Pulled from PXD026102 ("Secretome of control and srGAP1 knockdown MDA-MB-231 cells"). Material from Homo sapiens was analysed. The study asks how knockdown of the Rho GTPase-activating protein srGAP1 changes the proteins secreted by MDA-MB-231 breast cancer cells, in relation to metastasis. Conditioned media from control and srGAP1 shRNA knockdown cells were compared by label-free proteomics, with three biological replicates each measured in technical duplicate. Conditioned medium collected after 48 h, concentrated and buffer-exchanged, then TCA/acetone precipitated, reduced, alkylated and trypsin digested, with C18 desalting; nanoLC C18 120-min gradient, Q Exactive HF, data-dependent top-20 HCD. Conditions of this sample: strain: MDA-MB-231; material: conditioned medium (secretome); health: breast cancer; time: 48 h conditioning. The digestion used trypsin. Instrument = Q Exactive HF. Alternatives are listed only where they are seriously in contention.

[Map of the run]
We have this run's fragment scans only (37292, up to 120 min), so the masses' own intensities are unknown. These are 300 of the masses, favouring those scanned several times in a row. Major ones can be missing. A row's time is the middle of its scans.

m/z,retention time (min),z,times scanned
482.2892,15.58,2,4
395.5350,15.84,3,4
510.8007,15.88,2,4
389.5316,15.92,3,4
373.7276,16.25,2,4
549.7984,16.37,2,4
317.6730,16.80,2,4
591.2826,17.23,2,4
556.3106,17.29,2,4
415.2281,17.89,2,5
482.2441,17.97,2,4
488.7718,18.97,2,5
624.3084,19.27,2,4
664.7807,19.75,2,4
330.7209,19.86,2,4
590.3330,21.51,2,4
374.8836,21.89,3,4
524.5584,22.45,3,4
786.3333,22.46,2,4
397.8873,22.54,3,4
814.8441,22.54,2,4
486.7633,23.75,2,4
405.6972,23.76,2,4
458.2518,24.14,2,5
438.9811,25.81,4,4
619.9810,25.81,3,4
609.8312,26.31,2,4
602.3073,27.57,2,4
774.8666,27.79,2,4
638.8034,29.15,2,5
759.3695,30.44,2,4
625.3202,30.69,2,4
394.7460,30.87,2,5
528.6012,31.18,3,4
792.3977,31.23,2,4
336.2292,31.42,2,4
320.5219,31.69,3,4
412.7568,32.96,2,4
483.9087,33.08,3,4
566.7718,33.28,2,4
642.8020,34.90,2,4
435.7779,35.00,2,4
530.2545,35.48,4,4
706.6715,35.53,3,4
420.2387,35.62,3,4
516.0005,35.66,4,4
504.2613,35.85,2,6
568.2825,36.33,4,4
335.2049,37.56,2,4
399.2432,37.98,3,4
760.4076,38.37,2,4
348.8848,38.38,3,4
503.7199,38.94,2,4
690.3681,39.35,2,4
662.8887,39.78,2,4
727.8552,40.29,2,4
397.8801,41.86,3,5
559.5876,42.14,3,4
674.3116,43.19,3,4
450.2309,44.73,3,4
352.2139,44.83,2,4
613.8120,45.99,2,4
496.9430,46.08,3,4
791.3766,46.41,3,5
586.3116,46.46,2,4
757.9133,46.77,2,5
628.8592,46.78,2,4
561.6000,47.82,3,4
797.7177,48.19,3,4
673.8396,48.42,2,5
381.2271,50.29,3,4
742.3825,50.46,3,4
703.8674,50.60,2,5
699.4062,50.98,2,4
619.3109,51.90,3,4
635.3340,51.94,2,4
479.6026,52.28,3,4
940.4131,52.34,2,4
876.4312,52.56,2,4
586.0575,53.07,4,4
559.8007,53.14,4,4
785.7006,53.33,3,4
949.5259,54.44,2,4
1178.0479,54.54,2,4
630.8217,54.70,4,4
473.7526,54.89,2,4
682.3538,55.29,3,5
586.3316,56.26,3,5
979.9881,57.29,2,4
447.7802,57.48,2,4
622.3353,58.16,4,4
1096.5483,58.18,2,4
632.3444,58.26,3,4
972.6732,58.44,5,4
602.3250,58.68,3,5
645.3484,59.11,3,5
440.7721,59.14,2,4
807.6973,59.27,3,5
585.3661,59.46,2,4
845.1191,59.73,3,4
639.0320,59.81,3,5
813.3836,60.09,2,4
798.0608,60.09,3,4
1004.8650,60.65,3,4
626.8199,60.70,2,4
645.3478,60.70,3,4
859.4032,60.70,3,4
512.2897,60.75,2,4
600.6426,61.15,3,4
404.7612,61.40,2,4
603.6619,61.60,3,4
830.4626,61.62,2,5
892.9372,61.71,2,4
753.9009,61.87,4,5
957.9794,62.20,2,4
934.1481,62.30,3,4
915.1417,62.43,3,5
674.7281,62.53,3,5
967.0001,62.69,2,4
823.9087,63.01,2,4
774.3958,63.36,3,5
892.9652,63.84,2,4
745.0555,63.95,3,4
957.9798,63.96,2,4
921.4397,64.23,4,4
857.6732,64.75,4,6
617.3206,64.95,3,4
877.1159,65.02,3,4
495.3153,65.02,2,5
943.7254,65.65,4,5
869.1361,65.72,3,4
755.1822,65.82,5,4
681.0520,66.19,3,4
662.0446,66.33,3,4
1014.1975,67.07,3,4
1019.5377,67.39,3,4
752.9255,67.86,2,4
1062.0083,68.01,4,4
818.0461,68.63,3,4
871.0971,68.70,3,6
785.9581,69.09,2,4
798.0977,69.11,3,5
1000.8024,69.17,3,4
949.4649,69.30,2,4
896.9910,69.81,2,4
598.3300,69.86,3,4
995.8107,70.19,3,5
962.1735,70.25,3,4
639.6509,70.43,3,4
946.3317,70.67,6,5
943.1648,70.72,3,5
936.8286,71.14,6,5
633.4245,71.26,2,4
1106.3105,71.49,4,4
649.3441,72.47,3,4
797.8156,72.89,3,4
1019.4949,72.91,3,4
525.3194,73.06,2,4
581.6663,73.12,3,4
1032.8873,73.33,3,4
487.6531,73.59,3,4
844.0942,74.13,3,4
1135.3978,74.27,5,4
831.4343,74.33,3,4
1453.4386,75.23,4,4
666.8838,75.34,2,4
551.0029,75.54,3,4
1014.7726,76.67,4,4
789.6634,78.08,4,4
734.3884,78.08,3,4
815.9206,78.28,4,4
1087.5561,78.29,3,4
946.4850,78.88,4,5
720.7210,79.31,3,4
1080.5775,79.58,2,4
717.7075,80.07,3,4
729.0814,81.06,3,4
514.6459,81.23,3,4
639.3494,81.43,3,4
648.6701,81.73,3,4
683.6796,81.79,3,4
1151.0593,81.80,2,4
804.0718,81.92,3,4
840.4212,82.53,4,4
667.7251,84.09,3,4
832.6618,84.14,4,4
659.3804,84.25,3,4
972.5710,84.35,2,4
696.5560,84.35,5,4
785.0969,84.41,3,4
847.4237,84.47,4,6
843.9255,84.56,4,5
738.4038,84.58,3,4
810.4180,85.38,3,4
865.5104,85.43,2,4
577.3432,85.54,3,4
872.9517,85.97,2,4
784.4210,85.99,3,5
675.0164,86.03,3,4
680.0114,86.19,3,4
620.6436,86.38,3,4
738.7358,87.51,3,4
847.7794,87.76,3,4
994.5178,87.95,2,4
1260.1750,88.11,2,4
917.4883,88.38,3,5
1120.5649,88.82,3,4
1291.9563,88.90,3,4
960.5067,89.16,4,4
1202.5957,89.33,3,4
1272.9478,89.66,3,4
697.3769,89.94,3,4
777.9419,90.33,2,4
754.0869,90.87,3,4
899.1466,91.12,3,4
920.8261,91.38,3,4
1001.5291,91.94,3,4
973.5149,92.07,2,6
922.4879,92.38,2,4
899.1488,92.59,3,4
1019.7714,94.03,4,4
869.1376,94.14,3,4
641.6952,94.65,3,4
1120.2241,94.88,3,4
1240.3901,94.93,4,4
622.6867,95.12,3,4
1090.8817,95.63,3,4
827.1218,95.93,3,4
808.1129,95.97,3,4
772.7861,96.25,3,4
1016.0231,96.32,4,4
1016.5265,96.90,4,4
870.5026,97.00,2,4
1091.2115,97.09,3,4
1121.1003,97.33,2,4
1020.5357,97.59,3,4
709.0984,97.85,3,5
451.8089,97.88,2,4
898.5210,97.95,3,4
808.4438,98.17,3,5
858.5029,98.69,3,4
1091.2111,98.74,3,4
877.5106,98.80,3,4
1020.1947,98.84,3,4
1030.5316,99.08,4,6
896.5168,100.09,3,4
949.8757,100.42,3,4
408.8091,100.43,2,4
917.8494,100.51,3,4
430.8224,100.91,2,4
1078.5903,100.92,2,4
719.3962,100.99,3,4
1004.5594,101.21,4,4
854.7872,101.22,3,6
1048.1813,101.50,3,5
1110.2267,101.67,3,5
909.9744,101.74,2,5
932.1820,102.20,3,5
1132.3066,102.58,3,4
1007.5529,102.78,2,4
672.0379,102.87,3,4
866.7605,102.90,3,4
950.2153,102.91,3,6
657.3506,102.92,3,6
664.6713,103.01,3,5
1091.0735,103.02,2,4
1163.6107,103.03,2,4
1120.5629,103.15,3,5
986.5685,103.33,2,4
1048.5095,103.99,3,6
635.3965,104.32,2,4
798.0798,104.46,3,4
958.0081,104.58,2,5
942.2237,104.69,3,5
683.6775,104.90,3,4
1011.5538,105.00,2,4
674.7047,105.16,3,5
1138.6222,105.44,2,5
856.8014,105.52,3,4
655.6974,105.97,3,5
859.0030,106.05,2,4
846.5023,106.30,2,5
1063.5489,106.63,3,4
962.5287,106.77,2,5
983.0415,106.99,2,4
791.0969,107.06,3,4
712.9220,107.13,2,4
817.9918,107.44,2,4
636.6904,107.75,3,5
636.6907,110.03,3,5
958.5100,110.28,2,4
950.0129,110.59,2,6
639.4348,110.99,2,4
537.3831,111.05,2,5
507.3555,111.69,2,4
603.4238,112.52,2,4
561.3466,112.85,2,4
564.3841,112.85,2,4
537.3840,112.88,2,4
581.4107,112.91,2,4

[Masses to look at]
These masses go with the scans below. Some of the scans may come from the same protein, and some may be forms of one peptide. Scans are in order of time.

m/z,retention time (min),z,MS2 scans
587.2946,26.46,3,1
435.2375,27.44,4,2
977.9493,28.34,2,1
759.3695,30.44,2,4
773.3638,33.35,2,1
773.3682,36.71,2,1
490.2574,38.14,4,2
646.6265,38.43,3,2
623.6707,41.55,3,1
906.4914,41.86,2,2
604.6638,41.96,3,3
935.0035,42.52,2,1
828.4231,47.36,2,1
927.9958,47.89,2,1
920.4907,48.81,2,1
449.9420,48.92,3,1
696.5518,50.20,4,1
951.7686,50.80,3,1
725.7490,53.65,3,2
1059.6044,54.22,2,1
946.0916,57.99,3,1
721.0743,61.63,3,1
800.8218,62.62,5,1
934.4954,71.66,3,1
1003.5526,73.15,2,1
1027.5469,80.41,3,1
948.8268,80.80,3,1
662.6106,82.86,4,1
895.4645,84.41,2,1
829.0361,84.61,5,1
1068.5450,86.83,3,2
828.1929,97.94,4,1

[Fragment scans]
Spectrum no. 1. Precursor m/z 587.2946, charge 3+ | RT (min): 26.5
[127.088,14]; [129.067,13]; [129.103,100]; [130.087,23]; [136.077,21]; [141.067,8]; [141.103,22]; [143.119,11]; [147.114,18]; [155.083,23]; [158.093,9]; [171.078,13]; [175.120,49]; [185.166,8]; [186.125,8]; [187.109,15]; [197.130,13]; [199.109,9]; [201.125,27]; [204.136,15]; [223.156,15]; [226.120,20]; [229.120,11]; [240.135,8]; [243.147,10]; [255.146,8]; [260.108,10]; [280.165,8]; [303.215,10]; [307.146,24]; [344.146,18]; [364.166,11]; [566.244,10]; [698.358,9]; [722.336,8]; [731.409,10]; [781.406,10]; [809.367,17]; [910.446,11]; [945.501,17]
Interpretation: (cam)-GKAGAAAGGPGVSGVC(cam)VC(cam)K
Reliability: very weak, 30%
Lower-ranked matches: GK(cam)AGAAAGGPGVSGVC(cam)VC(cam)K - very weak, 5%
These differ only in where the modification sits.
From: Insulin-like growth factor-binding protein 7 (IGFBP7, Q16270), if the peptide is right
Fragment assignments under the best match:
y1-H2O: 129.103
y2: 307.146
y1-NH3: 130.087
b2-NH3: 226.120
y1: 147.114
y7: 809.367
b2: 243.147
y4: 566.244
b9: 698.358
y6: 722.336

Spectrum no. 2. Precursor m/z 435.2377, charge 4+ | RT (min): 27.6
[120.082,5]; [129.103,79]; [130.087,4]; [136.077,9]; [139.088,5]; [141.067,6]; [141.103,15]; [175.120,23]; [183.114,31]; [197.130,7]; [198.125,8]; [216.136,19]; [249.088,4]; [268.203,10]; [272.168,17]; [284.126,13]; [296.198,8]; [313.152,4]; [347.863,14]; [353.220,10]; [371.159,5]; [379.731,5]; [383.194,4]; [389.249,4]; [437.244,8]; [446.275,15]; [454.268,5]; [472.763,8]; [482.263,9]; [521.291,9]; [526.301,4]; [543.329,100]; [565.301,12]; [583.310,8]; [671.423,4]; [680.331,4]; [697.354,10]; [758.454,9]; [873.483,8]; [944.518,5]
Interpretation: QHQMQLVDSIVRQR
Reliability: strong, 90%
From: Nucleoprotein TPR (TPR, P12270)
Fragment assignments:
y1: 175.120
y6: 758.454
y7++: 437.244
y7: 873.483
y6++: 379.731
y5: 671.423

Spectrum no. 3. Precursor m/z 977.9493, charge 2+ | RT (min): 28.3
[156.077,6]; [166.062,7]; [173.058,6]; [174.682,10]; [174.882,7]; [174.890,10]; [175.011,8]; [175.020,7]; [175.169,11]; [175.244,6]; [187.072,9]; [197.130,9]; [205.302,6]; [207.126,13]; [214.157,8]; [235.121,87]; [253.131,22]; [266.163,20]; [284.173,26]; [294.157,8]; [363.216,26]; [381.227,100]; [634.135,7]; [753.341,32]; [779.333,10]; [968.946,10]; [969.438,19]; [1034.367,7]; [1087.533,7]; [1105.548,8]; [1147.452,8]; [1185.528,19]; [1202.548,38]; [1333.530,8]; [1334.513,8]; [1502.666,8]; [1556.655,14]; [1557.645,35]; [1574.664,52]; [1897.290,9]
Interpretation: QLGELC(cam)TERDPC(cam)DPHK
Reliability: strong, 90%
From: CCN family member 2 (CCN2, P29279)
Fragment assignments:
y3: 381.227
PH internal: 235.121
b13: 1574.664
b10: 1202.548
b13-NH3: 1557.645
y6: 753.341
y3-H2O: 363.216
y2: 284.173
y2-H2O: 266.163
precursor-NH3++: 969.438
b10-NH3: 1185.528
b13-H2O: 1556.655
PH-CO internal: 207.126
precursor-H2O++: 968.946
GE internal: 187.072
a2: 214.157
b9: 1087.533

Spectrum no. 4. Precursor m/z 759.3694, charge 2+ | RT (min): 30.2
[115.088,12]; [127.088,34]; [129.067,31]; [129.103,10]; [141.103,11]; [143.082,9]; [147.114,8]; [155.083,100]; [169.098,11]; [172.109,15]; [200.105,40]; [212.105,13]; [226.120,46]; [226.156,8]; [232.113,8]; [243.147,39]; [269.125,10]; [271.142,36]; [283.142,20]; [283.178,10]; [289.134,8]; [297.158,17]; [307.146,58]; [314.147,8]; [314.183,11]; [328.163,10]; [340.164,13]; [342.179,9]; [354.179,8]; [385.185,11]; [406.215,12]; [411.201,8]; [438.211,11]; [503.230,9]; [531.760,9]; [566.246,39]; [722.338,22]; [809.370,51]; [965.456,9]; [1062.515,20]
Interpretation: AGAAAGGPGVSGVC(cam)VC(cam)K
Reliability: very strong, 99%
From: Insulin-like growth factor-binding protein 7 (IGFBP7, Q16270)
Fragment assignments:
GP internal: 155.083
y2: 307.146
y7: 809.370
b3: 200.105
y4: 566.246
a4: 243.147
b4: 271.142
GP-CO internal: 127.088
b2: 129.067
y6: 722.338
y10: 1062.515
AGGP internal: 283.142
a3: 172.109
GGP internal: 212.105
AA-CO internal: 115.088
y3: 406.215
b7-H2O: 438.211
a5: 314.183
GGPG internal: 269.125
y1-H2O: 129.103
b5: 342.179
y10++: 531.760
AA internal: 143.082
y9: 965.456
y1: 147.114
y2-H2O: 289.134

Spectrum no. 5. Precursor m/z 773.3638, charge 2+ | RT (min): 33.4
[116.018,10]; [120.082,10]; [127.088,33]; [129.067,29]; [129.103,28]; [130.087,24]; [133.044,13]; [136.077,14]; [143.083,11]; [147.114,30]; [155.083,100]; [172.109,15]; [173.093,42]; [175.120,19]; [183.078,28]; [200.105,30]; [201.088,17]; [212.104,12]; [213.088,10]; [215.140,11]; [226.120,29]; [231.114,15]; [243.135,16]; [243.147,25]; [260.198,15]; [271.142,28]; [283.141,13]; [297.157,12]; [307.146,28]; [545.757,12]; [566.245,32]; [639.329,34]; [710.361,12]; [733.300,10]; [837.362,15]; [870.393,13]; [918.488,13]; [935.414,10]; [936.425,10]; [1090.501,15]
Relative to scan 4, the neutral mass is about 27.99 Da heavier. The peaks in common include scan 4's b2, b3, b4, y1, y2 and y4. Moved by the same mass, divided by the ion's charge: that scan's y7 to 837.362, y10 to 1090.501, y10++ to 545.757.
Interpretation: AGAAAGGPGVS(fo)GVC(cam)VC(cam)K
Reliability: strong, 85%
From: Insulin-like growth factor-binding protein 7 (IGFBP7, Q16270)
Fragment assignments:
y4: 566.245
b3: 200.105
y1: 147.114
b2: 129.067
y2: 307.146
b4: 271.142
y1-H2O: 129.103
a4: 243.147
y1-NH3: 130.087
a3: 172.109
y7: 837.362
y10: 1090.501
immonium C(cam): 133.044
AGGP internal: 283.141
GGP internal: 212.104
y10++: 545.757
y8: 936.425

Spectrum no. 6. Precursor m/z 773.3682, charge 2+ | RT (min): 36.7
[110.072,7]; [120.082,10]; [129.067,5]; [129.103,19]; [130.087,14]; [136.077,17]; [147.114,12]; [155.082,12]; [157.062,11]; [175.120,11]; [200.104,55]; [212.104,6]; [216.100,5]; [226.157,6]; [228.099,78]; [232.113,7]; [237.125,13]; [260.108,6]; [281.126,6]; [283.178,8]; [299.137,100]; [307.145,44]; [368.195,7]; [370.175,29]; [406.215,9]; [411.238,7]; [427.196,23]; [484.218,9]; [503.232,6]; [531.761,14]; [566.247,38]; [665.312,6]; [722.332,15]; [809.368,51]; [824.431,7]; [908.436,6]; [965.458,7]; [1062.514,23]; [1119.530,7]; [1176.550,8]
Same precursor as scan 5, but 3 min later. A modification may sit on another residue here, which would move the fragments between the two sites. Recurring here: scan 5's y1, y2 and y4.
Interpretation: (fo)-AGAAAGGPGVSGVC(cam)VC(cam)K
Reliability: strong, 90%
From: Insulin-like growth factor-binding protein 7 (IGFBP7, Q16270)
Fragment assignments:
b4: 299.137
b3: 228.099
a3: 200.104
y7: 809.368
y2: 307.145
y4: 566.247
b5: 370.175
y10: 1062.514
b6: 427.196
y1-H2O: 129.103
y6: 722.332
y10++: 531.761
y1-NH3: 130.087
y1: 147.114
GP internal: 155.082
b2: 157.062
b7: 484.218
y3: 406.215
y12: 1176.550
y9: 965.458
y11: 1119.530
VC(cam)-CO internal: 232.113
GGP internal: 212.104
b4-H2O: 281.126
VC(cam) internal: 260.108
y5: 665.312
y8: 908.436
a2: 129.067

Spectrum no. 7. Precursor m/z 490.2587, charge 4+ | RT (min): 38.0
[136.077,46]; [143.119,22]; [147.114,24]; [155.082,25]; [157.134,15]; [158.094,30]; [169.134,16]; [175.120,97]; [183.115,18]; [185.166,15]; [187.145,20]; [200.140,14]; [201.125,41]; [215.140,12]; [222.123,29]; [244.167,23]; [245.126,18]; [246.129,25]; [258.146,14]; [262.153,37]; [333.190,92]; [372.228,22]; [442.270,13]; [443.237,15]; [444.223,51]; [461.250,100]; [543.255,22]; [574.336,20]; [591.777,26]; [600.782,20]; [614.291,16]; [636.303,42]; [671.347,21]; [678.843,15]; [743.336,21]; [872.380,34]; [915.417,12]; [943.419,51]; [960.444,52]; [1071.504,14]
Interpretation: ERQEAEEAKEALLQASR
Reliability: very strong, 99%
From: Moesin (MSN, P26038)
Fragment assignments:
y4: 461.250
y1: 175.120
y3: 333.190
y4-NH3: 444.223
b8: 943.419
b11++: 636.303
y2: 262.153
b7: 872.380
y1-NH3: 158.094
y4-H2O++: 222.123
b10-H2O++: 591.777
b4: 543.255
b6: 743.336
b10++: 600.782
y5: 574.336
y2-NH3: 245.126
b5: 614.291
y4-H2O: 443.237
KE internal: 258.146
AK internal: 200.140
b9: 1071.504
KEAL internal: 442.270
a8: 915.417

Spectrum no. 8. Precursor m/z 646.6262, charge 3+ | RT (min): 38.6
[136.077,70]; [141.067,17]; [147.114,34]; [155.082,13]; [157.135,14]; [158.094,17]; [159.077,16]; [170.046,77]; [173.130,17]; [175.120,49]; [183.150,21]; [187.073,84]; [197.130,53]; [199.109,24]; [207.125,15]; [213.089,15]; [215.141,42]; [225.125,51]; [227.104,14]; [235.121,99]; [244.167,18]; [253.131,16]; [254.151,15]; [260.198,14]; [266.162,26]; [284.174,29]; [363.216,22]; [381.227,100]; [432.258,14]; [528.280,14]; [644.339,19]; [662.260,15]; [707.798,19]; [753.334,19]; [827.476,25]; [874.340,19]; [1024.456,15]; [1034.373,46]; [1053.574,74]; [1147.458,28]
Against scan 3, this peptide measures about 17.03 Da lighter. Shared peaks include that scan's y2, y3 and y6.
Interpretation: (pyro)-QLGELC(cam)TERDPC(cam)DPHK
Reliability: strong, 90%
From: CCN family member 2 (CCN2, P29279)
Fragment assignments:
y3: 381.227
a2: 197.130
b2: 225.125
y1: 147.114
y2: 284.174
y2-H2O: 266.162
y3-H2O: 363.216
y11++: 707.798
y6: 753.334
y8: 1024.456
a3: 254.151

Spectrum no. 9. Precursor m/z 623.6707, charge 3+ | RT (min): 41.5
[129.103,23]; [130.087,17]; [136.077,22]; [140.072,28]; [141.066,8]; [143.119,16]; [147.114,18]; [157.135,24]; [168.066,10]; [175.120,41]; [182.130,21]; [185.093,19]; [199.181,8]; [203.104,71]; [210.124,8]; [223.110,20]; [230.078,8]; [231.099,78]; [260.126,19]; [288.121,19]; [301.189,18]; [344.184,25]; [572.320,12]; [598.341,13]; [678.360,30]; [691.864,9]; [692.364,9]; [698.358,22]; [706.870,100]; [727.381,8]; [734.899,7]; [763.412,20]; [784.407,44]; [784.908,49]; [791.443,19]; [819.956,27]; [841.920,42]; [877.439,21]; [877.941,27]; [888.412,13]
Interpretation: TELLPGDRD(cam)NLAIQTR
Reliability: very weak, 35%
From: Insulin-like growth factor-binding protein 7 (IGFBP7, Q16270), if the peptide is right
Fragment assignments:
y12++: 706.870
b2: 231.099
a2: 203.104
y1: 175.120
y14++: 819.956
b3: 344.184
y12-NH3++: 698.358
y13++: 763.412
y9++: 572.320

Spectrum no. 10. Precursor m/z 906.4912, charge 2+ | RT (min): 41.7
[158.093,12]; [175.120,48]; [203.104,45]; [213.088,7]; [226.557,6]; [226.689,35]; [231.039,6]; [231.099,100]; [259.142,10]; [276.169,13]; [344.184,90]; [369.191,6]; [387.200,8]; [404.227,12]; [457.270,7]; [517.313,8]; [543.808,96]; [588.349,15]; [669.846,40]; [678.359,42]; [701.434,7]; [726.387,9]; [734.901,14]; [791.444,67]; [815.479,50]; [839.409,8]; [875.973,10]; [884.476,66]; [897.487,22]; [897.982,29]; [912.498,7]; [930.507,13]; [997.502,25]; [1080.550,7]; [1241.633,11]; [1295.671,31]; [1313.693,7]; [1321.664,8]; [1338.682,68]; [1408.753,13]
Interpretation: TELLPGDRDNLAIQTR
Reliability: very strong, 99%
From: Insulin-like growth factor-binding protein 7 (IGFBP7, Q16270)
Fragment assignments:
b2: 231.099
y9++: 543.808
b3: 344.184
y12-NH3: 1338.682
y14++: 791.444
y7: 815.479
y1: 175.120
a2: 203.104
y12++: 678.359
y12-NH3++: 669.846
b12: 1295.671
precursor-NH3++: 897.982
b9: 997.502
precursor-H2O++: 897.487
y5: 588.349
y13++: 734.901
y8: 930.507
b13: 1408.753
y2: 276.169
y3: 404.227
y1-NH3: 158.093
y11-NH3: 1241.633
y2-NH3: 259.142
y13-NH3++: 726.387
y4: 517.313
y3-NH3: 387.200
b2-H2O: 213.088
y8-H2O: 912.498
y6: 701.434
b4: 457.270

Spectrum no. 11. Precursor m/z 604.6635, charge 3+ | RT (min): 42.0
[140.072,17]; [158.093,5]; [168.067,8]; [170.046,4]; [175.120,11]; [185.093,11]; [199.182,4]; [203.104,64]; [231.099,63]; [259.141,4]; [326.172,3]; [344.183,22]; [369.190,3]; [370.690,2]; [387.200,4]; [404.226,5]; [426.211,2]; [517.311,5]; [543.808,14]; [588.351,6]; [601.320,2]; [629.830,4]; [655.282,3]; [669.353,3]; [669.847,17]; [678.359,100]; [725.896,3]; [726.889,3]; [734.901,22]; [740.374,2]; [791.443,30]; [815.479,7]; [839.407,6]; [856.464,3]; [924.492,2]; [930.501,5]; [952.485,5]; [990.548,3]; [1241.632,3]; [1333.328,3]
Same neutral mass as scan 10, in a different charge state and at about the same time. Recurring here: that scan's y4, y5, y7, y8, y9++, y12++, y13++ and y14++.
Interpretation: TELLPGDRDNLAIQTR
Reliability: very strong, 99%
From: Insulin-like growth factor-binding protein 7 (IGFBP7, Q16270)
Fragment assignments:
y12++: 678.359
a2: 203.104
b2: 231.099
y14++: 791.443
y13++: 734.901
b3: 344.183
y12-NH3++: 669.847
y9++: 543.808
y1: 175.120
y7: 815.479
y5: 588.351
y1-NH3: 158.093
y4: 517.311
y3: 404.226
y8: 930.501
y11++: 629.830
y2-NH3: 259.141
y3-NH3: 387.200
y12-H2O++: 669.353
b3-H2O: 326.172
y13-H2O++: 725.896
y11-NH3: 1241.632
PGDRDN internal: 655.282
PGDR internal: 426.211
y10++: 601.320

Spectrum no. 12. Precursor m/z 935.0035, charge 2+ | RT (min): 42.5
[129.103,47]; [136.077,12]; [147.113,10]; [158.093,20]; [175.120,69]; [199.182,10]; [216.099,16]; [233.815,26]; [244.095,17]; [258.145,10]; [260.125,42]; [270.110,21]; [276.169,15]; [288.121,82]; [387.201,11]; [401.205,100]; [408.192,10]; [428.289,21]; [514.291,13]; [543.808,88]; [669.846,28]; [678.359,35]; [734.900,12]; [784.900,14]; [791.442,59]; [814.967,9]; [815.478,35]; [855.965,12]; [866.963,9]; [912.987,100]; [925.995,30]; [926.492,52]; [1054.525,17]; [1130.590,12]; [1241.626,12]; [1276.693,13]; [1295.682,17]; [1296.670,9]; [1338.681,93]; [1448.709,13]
Compared with scan 11, this peptide measures about 57.02 Da heavier. Shared peaks include scan 11's y1, y7, y9++, y12++, y13++ and y14++. Moved by the same mass: that scan's b2 to 288.121, b3 to 401.205.
Interpretation: (cam)-TELLPGDRDNLAIQTR
Reliability: strong, 85%
From: Insulin-like growth factor-binding protein 7 (IGFBP7, Q16270)
Fragment assignments:
b3: 401.205
y12-NH3: 1338.681
y9++: 543.808
b2: 288.121
y1: 175.120
y14++: 791.442
precursor-NH3++: 926.492
a2: 260.125
y7: 815.478
y12++: 678.359
precursor-H2O++: 925.995
y12-NH3++: 669.846
b2-H2O: 270.110
y1-NH3: 158.093
b9: 1054.525
y2: 276.169
b4: 514.291
y13++: 734.900
y15++: 855.965
y11-NH3: 1241.626
y3-NH3: 387.201

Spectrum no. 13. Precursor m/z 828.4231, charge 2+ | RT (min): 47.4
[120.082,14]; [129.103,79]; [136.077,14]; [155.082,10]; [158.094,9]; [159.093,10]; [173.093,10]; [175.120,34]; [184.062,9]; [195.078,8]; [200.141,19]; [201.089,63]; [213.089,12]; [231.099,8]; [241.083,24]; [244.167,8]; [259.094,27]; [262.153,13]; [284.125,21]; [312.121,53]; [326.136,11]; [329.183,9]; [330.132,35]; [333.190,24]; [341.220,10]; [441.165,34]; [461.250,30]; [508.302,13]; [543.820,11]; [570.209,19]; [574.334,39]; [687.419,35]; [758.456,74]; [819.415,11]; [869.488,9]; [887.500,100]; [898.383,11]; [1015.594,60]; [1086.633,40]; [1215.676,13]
Relative to scan 7, the neutral mass is about 302.17 Da lighter. Shared peaks include scan 7's y1, y2, y3, y4 and y5. Moved by the same mass: scan 7's b4 to 241.083 (b2 here), b5 to 312.121 (b3 here), b6 to 441.165 (b4 here), b7 to 570.209 (b5 here).
Interpretation: (pyro)-QEAEEAKEALLQASR
Reliability: very strong, 99%
From: Moesin (MSN, P26038)
Fragment assignments:
y8: 887.500
y7: 758.456
EA internal: 201.089
y9: 1015.594
b3: 312.121
y10: 1086.633
y5: 574.334
EAE internal: 330.132
y6: 687.419
y1: 175.120
b4: 441.165
y4: 461.250
EE internal: 259.094
b2: 241.083
y3: 333.190
a3: 284.125
AK internal: 200.141
b5: 570.209
y9++: 508.302
y2: 262.153
y11: 1215.676
a2: 213.089
b8: 898.383
precursor-H2O++: 819.415
y10++: 543.820
EA-CO internal: 173.093
y8-H2O: 869.488
y1-NH3: 158.094
EAK internal: 329.183
EE-CO internal: 231.099

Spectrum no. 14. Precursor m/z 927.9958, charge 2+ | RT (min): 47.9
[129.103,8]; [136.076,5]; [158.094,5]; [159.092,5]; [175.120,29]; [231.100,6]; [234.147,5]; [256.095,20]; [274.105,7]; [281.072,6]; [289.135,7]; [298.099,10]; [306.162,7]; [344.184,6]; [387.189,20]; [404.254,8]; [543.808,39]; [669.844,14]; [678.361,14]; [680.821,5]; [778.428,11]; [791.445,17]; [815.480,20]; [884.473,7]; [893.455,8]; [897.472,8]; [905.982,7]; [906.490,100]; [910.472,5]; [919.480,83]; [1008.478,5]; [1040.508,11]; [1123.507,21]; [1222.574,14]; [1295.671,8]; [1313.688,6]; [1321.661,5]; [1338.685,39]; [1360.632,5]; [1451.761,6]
Against scan 12, the neutral mass is about 14.02 Da lighter. Recurring here: scan 12's y1, y7, y9++, y12++ and y14++. Shifted by that mass: that scan's b2 to 274.105, b3 to 387.189, b9 to 1040.508.
Interpretation: (carb)-TELLPGDRDNLAIQTR
Reliability: moderate, 80%
From: Insulin-like growth factor-binding protein 7 (IGFBP7, Q16270), if the peptide is right
Fragment assignments:
precursor-NH3++: 919.480
y9++: 543.808
b12: 1338.685
y1: 175.120
b2-H2O: 256.095
y7: 815.480
b3: 387.189
y14++: 791.445
b12++: 669.844
y12++: 678.361
b9: 1040.508
b2: 274.105
b13: 1451.761
y1-NH3: 158.094

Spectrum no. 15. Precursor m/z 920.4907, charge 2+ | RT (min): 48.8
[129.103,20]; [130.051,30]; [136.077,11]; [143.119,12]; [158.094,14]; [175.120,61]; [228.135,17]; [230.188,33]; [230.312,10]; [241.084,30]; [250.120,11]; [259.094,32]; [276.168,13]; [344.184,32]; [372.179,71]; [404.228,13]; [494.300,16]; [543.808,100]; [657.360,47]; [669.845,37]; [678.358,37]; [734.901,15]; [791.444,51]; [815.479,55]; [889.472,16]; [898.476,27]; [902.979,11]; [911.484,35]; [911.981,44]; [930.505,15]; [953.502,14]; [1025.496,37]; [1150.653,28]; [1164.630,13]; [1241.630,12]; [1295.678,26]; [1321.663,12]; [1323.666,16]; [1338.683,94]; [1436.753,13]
Relative to scan 11, the neutral mass is about 28.00 Da heavier. The peaks in common include scan 11's y1, y3, y7, y8, y9++, y12++, y13++ and y14++. Moved by the same mass: scan 11's b2 to 259.094, b3 to 372.179.
Interpretation: (fo)-TELLPGDRDNLAIQTR
Reliability: moderate, 80%
Lower-ranked matches: T(fo)ELLPGDRDNLAIQTR - very weak, 5%
These differ only in where the modification sits.
From: Insulin-like growth factor-binding protein 7 (IGFBP7, Q16270)
Fragment assignments under the best match:
y9++: 543.808
y12-NH3: 1338.683
b3: 372.179
y1: 175.120
y7: 815.479
y14++: 791.444
precursor-NH3++: 911.981
y12-NH3++: 669.845
b9: 1025.496
y12++: 678.358
precursor-H2O++: 911.484
a3: 344.184
b2: 259.094
b2-H2O: 241.084
b1: 130.051
NL internal: 228.135
b12: 1323.666
y8: 930.505
y13++: 734.901
y1-NH3: 158.094
y2: 276.168
b13: 1436.753
y3: 404.228
y11-NH3: 1241.630

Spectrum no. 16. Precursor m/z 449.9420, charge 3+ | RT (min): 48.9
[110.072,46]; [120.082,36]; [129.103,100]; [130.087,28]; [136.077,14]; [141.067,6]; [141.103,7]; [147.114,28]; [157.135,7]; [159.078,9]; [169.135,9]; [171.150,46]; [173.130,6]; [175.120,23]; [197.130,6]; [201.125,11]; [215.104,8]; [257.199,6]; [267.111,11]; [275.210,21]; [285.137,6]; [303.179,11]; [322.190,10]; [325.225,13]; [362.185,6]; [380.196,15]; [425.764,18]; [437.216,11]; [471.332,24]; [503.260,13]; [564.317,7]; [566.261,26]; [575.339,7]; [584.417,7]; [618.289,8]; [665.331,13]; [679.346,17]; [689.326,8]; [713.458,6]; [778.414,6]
Interpretation: VVDALHEIPVKK
Reliability: very strong, 99%
From: Insulin-like growth factor-binding protein 7 (IGFBP7, Q16270)
Fragment assignments:
y1-H2O: 129.103
immonium H: 110.072
a2: 171.150
y1: 147.114
y1-NH3: 130.087
y4: 471.332
y2: 275.210
y7++: 425.764
LHE internal: 380.196
PVK internal: 325.225
DALH internal: 437.216
ALH internal: 322.190
y5: 584.417
y10++: 575.339
y2-H2O: 257.199
LHE-H2O internal: 362.185
y6: 713.458

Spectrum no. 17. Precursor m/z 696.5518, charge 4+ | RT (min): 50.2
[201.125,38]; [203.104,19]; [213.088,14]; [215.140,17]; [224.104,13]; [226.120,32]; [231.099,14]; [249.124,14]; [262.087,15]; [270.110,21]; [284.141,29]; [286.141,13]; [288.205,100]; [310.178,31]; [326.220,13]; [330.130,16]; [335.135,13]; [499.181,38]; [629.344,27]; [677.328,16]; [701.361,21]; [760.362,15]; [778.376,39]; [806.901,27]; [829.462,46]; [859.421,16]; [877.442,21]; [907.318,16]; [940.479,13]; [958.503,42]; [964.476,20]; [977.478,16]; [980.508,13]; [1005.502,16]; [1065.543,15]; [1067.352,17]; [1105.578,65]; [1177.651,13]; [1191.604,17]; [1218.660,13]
Interpretation: TC(cam)AC(cam)HYNC(cam)PGDNDIFESLYYRK
Reliability: strong, 90%
From: CCN family member 2 (CCN2, P29279)
Fragment assignments:
y8: 1105.578
y6: 829.462
y7: 958.503
PGDND internal: 499.181
y4: 629.344
PGD internal: 270.110
b8: 1067.352
b7: 907.318
b2: 262.087
y9: 1218.660

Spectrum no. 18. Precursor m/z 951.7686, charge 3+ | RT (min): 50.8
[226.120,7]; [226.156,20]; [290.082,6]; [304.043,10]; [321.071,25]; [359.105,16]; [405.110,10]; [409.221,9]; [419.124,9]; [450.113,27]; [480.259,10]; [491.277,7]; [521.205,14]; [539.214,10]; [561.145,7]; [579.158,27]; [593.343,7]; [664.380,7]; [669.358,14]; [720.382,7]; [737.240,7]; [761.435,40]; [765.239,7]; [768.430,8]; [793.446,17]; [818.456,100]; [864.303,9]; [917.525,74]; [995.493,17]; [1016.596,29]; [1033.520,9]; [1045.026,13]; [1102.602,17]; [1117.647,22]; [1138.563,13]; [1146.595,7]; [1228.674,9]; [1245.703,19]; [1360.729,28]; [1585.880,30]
Interpretation: C(cam)C(cam)EEWVC(cam)DEPKDQTVVGPALAAYR
Reliability: very strong, 99%
From: CCN family member 2 (CCN2, P29279)
Fragment assignments:
y8: 818.456
y9: 917.525
y7: 761.435
y15: 1585.880
y10: 1016.596
y13: 1360.729
b3: 450.113
b4: 579.158
b2: 321.071
y11: 1117.647
PK internal: 226.156
y12: 1245.703
y15++: 793.446
y18++: 995.493
PKDQTV internal: 669.358
y19++: 1045.026
y4: 480.259
C(cam)DE internal: 405.110
y3: 409.221
b6: 864.303
C(cam)EE internal: 419.124
y12-NH3: 1228.674
y5: 593.343
b5: 765.239
b4-H2O: 561.145
GPA internal: 226.120
y6: 664.380
a5: 737.240
C(cam)E internal: 290.082

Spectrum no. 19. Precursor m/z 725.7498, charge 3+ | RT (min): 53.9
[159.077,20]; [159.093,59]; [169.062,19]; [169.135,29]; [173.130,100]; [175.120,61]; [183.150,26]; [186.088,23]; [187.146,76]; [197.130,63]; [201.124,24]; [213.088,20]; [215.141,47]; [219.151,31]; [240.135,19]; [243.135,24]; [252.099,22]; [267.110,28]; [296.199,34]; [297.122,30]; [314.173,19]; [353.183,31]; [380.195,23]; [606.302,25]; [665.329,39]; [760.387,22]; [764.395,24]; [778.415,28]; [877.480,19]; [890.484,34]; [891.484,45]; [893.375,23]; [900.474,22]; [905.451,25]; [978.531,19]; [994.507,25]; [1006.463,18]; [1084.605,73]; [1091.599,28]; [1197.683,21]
Interpretation: ITVVDALHEIPVKK(cam)GEGAEL
Reliability: very weak, 20%
Lower-ranked matches: ITVVDALHEIPVKKGE(cam)GAEL - very weak, 15%
These differ only in where the modification sits.
From: Insulin-like growth factor-binding protein 7 (IGFBP7, Q16270), if the peptide is right
Fragment assignments under the best match:
a2: 187.146
y10: 1084.605
b2-H2O: 197.130
b2: 215.141
b3-H2O: 296.199
y2-H2O: 243.135
LHE internal: 380.195
y7: 760.387
y11: 1197.683
y3-H2O: 314.173
b9: 978.531

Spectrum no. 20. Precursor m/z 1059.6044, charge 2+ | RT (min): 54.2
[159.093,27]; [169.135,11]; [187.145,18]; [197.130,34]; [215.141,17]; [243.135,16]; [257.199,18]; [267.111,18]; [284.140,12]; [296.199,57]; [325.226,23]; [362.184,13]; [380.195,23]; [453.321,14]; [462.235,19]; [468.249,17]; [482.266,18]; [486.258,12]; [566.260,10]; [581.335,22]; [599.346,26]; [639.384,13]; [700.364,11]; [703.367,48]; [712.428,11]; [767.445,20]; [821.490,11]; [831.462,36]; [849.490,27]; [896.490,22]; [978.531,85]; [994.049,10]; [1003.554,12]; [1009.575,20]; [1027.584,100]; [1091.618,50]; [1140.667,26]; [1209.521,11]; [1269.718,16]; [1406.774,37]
Interpretation: ITVVDALHEIPVKKGEGAEL
Reliability: strong, 90%
From: Insulin-like growth factor-binding protein 7 (IGFBP7, Q16270)
Fragment assignments:
y10: 1027.584
b9: 978.531
b3-H2O: 296.199
b10: 1091.618
y7: 703.367
y13: 1406.774
y8: 831.462
b2-H2O: 197.130
b8: 849.490
y11: 1140.667
b6: 599.346
LHE internal: 380.195
PVK internal: 325.226
b6-H2O: 581.335
y10-H2O: 1009.575
HE internal: 267.111
a2: 187.145
KK internal: 257.199
b2: 215.141
y12: 1269.718
y2-H2O: 243.135
PVKK internal: 453.321
PVKKGE internal: 639.384
LHE-H2O internal: 362.184
b7: 712.428
a8: 821.490
b19++: 994.049

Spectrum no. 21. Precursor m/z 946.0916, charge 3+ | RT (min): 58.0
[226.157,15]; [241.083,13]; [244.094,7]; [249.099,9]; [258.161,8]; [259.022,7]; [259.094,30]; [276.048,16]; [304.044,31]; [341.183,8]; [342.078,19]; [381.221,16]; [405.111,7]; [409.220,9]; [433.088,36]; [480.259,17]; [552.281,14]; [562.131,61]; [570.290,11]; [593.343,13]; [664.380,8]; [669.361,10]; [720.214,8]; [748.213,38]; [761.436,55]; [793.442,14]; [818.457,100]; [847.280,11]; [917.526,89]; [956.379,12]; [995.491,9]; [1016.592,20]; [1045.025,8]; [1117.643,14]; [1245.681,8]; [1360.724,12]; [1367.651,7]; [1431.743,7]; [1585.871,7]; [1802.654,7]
Against scan 18, this peptide measures about 17.03 Da lighter. Recurring here: scan 18's y9, y10, y11, y13, y15, y15++, y18++ and y19++. Shifted by that mass: that scan's b2 to 304.044, b3 to 433.088, b4 to 562.131, b5 to 748.213, b6 to 847.280.
Interpretation: C(pyrocam)C(cam)EEWVC(cam)DEPKDQTVVGPALAAYR
Reliability: strong, 90%
From: CCN family member 2 (CCN2, P29279)
Fragment assignments:
y8: 818.457
y9: 917.526
b4: 562.131
y7: 761.436
b5: 748.213
b3: 433.088
b2: 304.044
EE internal: 259.094
y10: 1016.592
y4: 480.259
a2: 276.048
y7++: 381.221
PK internal: 226.157
y11: 1117.643
y15++: 793.442
y5: 593.343
EE-H2O internal: 241.083
y13: 1360.724
b6: 847.280
PKDQT internal: 570.290
PKDQTV internal: 669.361
y18++: 995.491
y3: 409.220
y6: 664.380
PKD internal: 341.183
a5: 720.214
y19++: 1045.025
C(cam)DE internal: 405.111
DQ internal: 244.094
b14-H2O: 1802.654
y15: 1585.871

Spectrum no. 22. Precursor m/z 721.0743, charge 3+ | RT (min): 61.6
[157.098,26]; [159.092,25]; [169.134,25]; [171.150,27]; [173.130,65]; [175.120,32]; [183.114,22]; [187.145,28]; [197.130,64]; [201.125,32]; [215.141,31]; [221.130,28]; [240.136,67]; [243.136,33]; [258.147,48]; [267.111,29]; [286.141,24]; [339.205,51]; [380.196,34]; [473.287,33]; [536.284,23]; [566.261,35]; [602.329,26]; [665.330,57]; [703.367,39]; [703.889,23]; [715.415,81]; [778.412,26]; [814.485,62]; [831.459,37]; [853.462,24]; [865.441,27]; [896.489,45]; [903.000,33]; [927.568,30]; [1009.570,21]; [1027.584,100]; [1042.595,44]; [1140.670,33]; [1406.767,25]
Interpretation: (carb)-ITVVDALHEIPVKKGEGAEL
Reliability: very weak, 35%
From: Insulin-like growth factor-binding protein 7 (IGFBP7, Q16270), if the peptide is right
Fragment assignments:
y10: 1027.584
b2-H2O: 240.136
b3-H2O: 339.205
b2: 258.147
y7: 703.367
y8: 831.459
LHE internal: 380.196
y2-H2O: 243.136
y17++: 903.000
y11: 1140.670
b1: 157.098
y13: 1406.767
VDA internal: 286.141
y16++: 853.462
y13++: 703.889
y10-H2O: 1009.570

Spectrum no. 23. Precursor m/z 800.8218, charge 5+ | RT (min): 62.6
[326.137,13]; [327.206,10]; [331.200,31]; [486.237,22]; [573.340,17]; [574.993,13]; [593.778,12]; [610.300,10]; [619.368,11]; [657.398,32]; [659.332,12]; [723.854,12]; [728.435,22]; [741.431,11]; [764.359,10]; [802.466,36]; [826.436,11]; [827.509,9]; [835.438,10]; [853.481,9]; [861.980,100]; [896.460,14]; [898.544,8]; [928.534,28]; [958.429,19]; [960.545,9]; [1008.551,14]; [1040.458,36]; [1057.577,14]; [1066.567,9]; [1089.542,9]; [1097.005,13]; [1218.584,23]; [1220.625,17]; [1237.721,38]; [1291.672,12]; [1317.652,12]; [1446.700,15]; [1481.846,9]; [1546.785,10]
Interpretation: FLPREEGPYEVEVTYDGVPVPGSPFPLEAVAPTKPSK selected as M+1
Reliability: strong, 90%
From: Filamin-A (FLNA, P21333)
Fragment assignments:
y17++: 861.980
y12: 1237.721
y6: 657.398
y3: 331.200
b10: 1218.584
y7: 728.435
PGSPF internal: 486.237
b12: 1446.700
y17+++: 574.993
b11: 1317.652
b11++: 659.332
b12++: 723.854
y14++: 741.431
y12++: 619.368
PTK internal: 327.206
y14: 1481.846
b9: 1089.542
y8: 827.509
y9: 898.544

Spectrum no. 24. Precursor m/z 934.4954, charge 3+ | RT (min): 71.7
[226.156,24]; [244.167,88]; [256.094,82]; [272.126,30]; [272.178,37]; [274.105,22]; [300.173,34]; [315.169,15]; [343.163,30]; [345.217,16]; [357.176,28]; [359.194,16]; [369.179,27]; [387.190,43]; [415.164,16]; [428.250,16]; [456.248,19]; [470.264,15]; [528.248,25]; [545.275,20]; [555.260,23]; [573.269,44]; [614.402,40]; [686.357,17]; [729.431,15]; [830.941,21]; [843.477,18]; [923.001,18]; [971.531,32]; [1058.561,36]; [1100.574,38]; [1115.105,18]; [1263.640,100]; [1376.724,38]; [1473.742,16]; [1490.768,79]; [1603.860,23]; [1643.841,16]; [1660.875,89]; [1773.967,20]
Interpretation: GSELWLGVDALGLNIYEQNDRLTPK
Reliability: very strong, 99%
From: Moesin (MSN, P26038)
Fragment assignments:
y10: 1263.640
y14: 1660.875
y2: 244.167
b3-H2O: 256.094
y12: 1490.768
b5: 573.269
b4: 387.190
y5: 614.402
y9: 1100.574
y11: 1376.724
LW-CO internal: 272.178
y19++: 1058.561
LW internal: 300.173
y8: 971.531
GVD internal: 272.126
GVDA internal: 343.163
b4-H2O: 369.179
y2-H2O: 226.156
b5-H2O: 555.260
y13: 1603.860
b3: 274.105
y14++: 830.941
a5: 545.275
y15: 1773.967
y16++: 923.001
y20++: 1115.105
y7: 843.477
b6: 686.357
y14-NH3: 1643.841
y12-NH3: 1473.742
y3: 345.217
a4: 359.194
y6: 729.431

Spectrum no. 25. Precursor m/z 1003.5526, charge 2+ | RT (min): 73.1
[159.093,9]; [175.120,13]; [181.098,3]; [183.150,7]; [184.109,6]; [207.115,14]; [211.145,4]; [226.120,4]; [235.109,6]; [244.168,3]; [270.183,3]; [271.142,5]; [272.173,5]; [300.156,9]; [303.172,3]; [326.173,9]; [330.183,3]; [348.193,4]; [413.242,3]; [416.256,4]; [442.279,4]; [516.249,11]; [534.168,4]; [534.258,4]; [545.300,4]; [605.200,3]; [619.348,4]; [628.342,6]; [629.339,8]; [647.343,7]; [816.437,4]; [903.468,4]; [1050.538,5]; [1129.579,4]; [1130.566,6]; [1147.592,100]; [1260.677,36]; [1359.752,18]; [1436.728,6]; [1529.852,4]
Interpretation: SFLEGLVLPFSGAASAQGVR
Reliability: very strong, 99%
From: Collagen alpha-1(VII) chain (COL7A1, Q02388)
Fragment assignments:
y12: 1147.592
y13: 1260.677
y14: 1359.752
a2: 207.115
y1: 175.120
b5-H2O: 516.249
LEG internal: 300.156
b6-H2O: 629.339
LP-CO internal: 183.150
b6: 647.343
b2: 235.109
y12-NH3: 1130.566
y11: 1050.538
y16: 1529.852
b5: 534.258
y10: 903.468
a6: 619.348
b3: 348.193
y9: 816.437
y12-H2O: 1129.579
LP internal: 211.145
LEGL internal: 413.242
GLV internal: 270.183
b3-H2O: 330.183

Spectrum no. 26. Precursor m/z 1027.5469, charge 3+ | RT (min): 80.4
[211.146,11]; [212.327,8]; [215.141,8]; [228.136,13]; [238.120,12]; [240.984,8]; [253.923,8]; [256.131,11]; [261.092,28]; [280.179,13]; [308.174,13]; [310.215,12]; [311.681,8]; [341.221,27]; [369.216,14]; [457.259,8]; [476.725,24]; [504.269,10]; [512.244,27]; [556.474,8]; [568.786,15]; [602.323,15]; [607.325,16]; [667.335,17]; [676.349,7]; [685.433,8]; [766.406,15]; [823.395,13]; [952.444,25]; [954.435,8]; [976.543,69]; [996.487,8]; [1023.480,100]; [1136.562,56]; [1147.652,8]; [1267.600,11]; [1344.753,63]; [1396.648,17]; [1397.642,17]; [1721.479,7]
Interpretation: H(cam)LEGLSEEAIMELNLPTGIPIVYELDK
Reliability: weak, 55%
Lower-ranked matches: (cam)-HLEGLSEEAIMELNLPTGIPIVYELDK - very weak, 20%
These differ only in where the modification sits.
From: Phosphoglycerate mutase 1 (PGAM1, P18669), if the peptide is right
Fragment assignments under the best match:
b9: 1023.480
y8: 976.543
y12: 1344.753
b10: 1136.562
ME internal: 261.092
LNL internal: 341.221
b9++: 512.244
b8: 952.444
b8++: 476.725
b12 isotope: 1397.642
b12: 1396.648
y5: 667.335
b5: 607.325
b10++: 568.786
y6: 766.406
PIVYE internal: 602.323
LPTG internal: 369.216
a2: 280.179
LN internal: 228.136
b2: 308.174
b7: 823.395
PIV internal: 310.215
PTG-H2O internal: 238.120
PTG internal: 256.131
b11: 1267.600
LP internal: 211.146
y4: 504.269
b18++: 996.487
b6-H2O: 676.349

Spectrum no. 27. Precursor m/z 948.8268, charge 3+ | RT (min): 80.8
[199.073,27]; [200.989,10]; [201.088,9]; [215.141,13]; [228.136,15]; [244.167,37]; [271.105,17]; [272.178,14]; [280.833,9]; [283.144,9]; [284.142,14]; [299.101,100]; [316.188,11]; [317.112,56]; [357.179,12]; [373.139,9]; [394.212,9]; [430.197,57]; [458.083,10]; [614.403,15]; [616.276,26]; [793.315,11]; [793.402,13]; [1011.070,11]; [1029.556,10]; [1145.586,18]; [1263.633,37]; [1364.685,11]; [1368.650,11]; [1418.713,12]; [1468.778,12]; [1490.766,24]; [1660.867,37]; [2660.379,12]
Interpretation: (carb)-GSELWLGVDALGLNIYEQNDRLTPK
Reliability: weak, 40%
From: Moesin (MSN, P26038), if the peptide is right
Fragment assignments:
b3-H2O: 299.101
b4: 430.197
b3: 317.112
y14: 1660.867
y2: 244.167
y10: 1263.633
b5: 616.276
y12: 1490.766
LN internal: 228.136
y5: 614.403
LT internal: 215.141
DALG internal: 357.179

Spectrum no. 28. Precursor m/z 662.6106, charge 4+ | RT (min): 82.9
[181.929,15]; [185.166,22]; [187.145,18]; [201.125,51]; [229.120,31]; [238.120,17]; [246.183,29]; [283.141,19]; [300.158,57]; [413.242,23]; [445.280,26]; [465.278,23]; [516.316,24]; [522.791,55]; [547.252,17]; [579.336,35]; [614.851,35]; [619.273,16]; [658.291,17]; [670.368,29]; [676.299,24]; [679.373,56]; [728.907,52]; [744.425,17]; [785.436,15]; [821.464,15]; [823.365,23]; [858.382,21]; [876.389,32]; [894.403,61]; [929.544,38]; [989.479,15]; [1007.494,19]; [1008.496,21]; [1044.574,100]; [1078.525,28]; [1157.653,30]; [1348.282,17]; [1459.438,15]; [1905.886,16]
Interpretation: GPGTSFEFALAIVEALN(deam)GKEVAAQVK
Reliability: very strong, 99%
From: Parkinson disease protein 7 (PARK7, Q99497)
Fragment assignments:
y10: 1044.574
b9: 894.403
VEA internal: 300.158
y13++: 679.373
y10++: 522.791
y14++: 728.907
VE-CO internal: 201.125
y9: 929.544
y11++: 579.336
y12++: 614.851
b9-H2O: 876.389
VE internal: 229.120
y11: 1157.653
y2: 246.183
y13-H2O++: 670.368
b11: 1078.525
y4: 445.280
y5: 516.316
b7: 676.299
b8: 823.365
AIVE internal: 413.242
y9++: 465.278
b20-NH3++: 1008.496
b10: 1007.494
b6: 547.252
b7-H2O: 658.291
y7: 744.425
PGTSFE internal: 619.273
b10-H2O: 989.479

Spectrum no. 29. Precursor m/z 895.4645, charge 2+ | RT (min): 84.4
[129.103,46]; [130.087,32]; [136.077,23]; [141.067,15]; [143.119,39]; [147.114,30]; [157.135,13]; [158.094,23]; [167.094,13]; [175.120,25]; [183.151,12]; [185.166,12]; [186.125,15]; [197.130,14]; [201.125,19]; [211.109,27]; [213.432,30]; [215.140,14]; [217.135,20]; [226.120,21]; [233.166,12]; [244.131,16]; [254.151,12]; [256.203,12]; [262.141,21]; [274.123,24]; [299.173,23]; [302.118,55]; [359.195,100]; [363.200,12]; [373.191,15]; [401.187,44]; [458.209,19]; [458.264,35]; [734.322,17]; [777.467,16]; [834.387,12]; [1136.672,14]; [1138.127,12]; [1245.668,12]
Interpretation: (fo)-C(cam)LVGEFVSDALLVPDK
Reliability: strong, 90%
From: Amyloid-beta precursor protein (APP, P05067)
Fragment assignments:
y3: 359.195
b2: 302.118
y1-H2O: 129.103
b3: 401.187
y4: 458.264
y1-NH3: 130.087
y1: 147.114
a2: 274.123
y2: 262.141
b4: 458.209
b6: 734.322
y2-H2O: 244.131
a3: 373.191
VP internal: 197.130

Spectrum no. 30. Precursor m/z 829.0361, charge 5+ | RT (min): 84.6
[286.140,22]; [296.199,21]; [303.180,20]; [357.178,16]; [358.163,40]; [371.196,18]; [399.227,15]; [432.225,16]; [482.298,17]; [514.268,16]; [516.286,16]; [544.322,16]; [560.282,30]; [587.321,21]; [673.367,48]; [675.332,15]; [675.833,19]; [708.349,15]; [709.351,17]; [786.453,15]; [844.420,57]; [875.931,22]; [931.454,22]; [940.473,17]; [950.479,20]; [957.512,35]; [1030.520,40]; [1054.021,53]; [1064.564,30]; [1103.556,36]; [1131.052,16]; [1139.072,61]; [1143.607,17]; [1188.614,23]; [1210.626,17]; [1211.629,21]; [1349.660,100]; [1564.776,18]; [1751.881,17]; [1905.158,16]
Interpretation: ILSVSPIQAEQELEDLVAVDLQWSKPTSENLGHGYFK
Reliability: strong, 90%
From: Sialate O-acetylesterase (SIAE, Q9HAT2)
Fragment assignments:
y12: 1349.660
y20++: 1139.072
y18++: 1054.021
LED internal: 358.163
y19++: 1103.556
y21++: 1188.614
y15++: 875.931
AVD internal: 286.140
y16-NH3++: 931.454
b3-H2O: 296.199
y12++ isotope: 675.833
y14: 1564.776
QEL internal: 371.196
b5-H2O: 482.298
DLQ internal: 357.178
y4: 514.268
DLVA internal: 399.227
y12++: 675.332
y6: 708.349

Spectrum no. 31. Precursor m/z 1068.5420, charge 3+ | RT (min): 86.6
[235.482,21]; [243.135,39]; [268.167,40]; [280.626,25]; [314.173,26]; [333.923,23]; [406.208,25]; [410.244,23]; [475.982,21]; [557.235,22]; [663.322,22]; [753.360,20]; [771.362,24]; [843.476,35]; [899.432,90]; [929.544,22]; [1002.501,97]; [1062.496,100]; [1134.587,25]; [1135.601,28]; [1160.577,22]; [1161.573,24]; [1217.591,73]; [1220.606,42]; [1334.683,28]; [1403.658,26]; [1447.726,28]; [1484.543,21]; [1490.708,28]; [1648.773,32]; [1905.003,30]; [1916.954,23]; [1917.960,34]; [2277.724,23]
Interpretation: (fo)-HLYDTLQYPIGLIASSWGGTPIEAWSSGR
Reliability: weak, 40%
From: Sialate O-acetylesterase (SIAE, Q9HAT2), if the peptide is right
Fragment assignments:
b8: 1062.496
y9: 1002.501
b7: 899.432
y12: 1217.591
PIG internal: 268.167
IE internal: 243.135
y16: 1648.773
y14: 1490.708
y13: 1403.658
IEA internal: 314.173
y4: 406.208
y11 isotope: 1161.573
b6: 771.362
y11: 1160.577
y6: 663.322
b4: 557.235
b6-H2O: 753.360

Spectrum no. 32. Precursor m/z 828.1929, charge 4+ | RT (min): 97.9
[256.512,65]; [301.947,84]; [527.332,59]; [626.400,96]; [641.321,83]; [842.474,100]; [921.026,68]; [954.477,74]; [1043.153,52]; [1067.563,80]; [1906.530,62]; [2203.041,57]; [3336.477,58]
Interpretation: RAVSLVTDSTSTFLSQTTYALIEAITEYTK
Reliability: weak, 60%
From: Diablo IAP-binding mitochondrial protein (DIABLO, Q9NR28), if the peptide is right
Fragment assignments:
b8: 842.474
b6: 626.400
y5: 641.321
y9: 1067.563
y8: 954.477
b5: 527.332

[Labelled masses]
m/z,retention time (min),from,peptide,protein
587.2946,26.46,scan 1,(cam)-GKAGAAAGGPGVSGVC(cam)VC(cam)K (only a guess),"IGFBP7, if the peptide is right"
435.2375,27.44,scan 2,QHQMQLVDSIVRQR,TPR
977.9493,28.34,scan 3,QLGELC(cam)TERDPC(cam)DPHK,CCN2
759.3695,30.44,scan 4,AGAAAGGPGVSGVC(cam)VC(cam)K,IGFBP7
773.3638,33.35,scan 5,AGAAAGGPGVS(fo)GVC(cam)VC(cam)K,IGFBP7
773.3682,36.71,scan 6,(fo)-AGAAAGGPGVSGVC(cam)VC(cam)K,IGFBP7
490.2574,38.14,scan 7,ERQEAEEAKEALLQASR,MSN
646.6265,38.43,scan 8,(pyro)-QLGELC(cam)TERDPC(cam)DPHK,CCN2
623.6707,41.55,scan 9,TELLPGDRD(cam)NLAIQTR (only a guess),"IGFBP7, if the peptide is right"
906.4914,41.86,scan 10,TELLPGDRDNLAIQTR,IGFBP7
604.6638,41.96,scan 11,TELLPGDRDNLAIQTR,IGFBP7
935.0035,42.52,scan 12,(cam)-TELLPGDRDNLAIQTR,IGFBP7
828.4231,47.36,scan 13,(pyro)-QEAEEAKEALLQASR,MSN
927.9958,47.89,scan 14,(carb)-TELLPGDRDNLAIQTR (uncertain),"IGFBP7, if the peptide is right"
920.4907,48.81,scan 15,(fo)-TELLPGDRDNLAIQTR (site uncertain),IGFBP7
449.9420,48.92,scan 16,VVDALHEIPVKK,IGFBP7
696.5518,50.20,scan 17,TC(cam)AC(cam)HYNC(cam)PGDNDIFESLYYRK,CCN2
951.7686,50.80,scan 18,C(cam)C(cam)EEWVC(cam)DEPKDQTVVGPALAAYR,CCN2
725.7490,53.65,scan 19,ITVVDALHEIPVKK(cam)GEGAEL (only a guess),"IGFBP7, if the peptide is right"
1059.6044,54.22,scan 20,ITVVDALHEIPVKKGEGAEL,IGFBP7
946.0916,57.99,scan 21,C(pyrocam)C(cam)EEWVC(cam)DEPKDQTVVGPALAAYR,CCN2
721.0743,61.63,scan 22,(carb)-ITVVDALHEIPVKKGEGAEL (only a guess),"IGFBP7, if the peptide is right"
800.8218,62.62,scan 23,FLPREEGPYEVEVTYDGVPVPGSPFPLEAVAPTKPSK selected as M+1,FLNA
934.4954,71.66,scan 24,GSELWLGVDALGLNIYEQNDRLTPK,MSN
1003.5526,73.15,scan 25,SFLEGLVLPFSGAASAQGVR,COL7A1
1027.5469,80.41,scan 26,H(cam)LEGLSEEAIMELNLPTGIPIVYELDK (uncertain),"PGAM1, if the peptide is right"
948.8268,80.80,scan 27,(carb)-GSELWLGVDALGLNIYEQNDRLTPK (only a guess),"MSN, if the peptide is right"
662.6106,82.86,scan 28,GPGTSFEFALAIVEALN(deam)GKEVAAQVK,PARK7
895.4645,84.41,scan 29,(fo)-C(cam)LVGEFVSDALLVPDK,APP
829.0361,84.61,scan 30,ILSVSPIQAEQELEDLVAVDLQWSKPTSENLGHGYFK,SIAE
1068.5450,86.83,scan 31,(fo)-HLYDTLQYPIGLIASSWGGTPIEAWSSGR (only a guess),"SIAE, if the peptide is right"
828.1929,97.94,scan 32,RAVSLVTDSTSTFLSQTTYALIEAITEYTK (uncertain),"DIABLO, if the peptide is right"

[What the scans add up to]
- Scans 3, 8, 17, 18 and 21: 3 peptides of CCN family member 2 (CCN2, P29279). These scans cover residues 63-78, 160-183 and 322-343 of its 349 residues.
- Scans 4, 5, 6, 10, 11, 12, 15, 16 and 20: 4 peptides of Insulin-like growth factor-binding protein 7 (IGFBP7, Q16270). These scans cover residues 98-114, 206-221 and 263-282 of its 282 residues. Scans 1, 9, 14, 19 and 22 may belong here too.
- Scans 7, 13 and 24: 3 peptides of Moesin (MSN, P26038). These scans cover residues 213-237 and 392-408 of its 577 residues. Scan 27 may belong here too.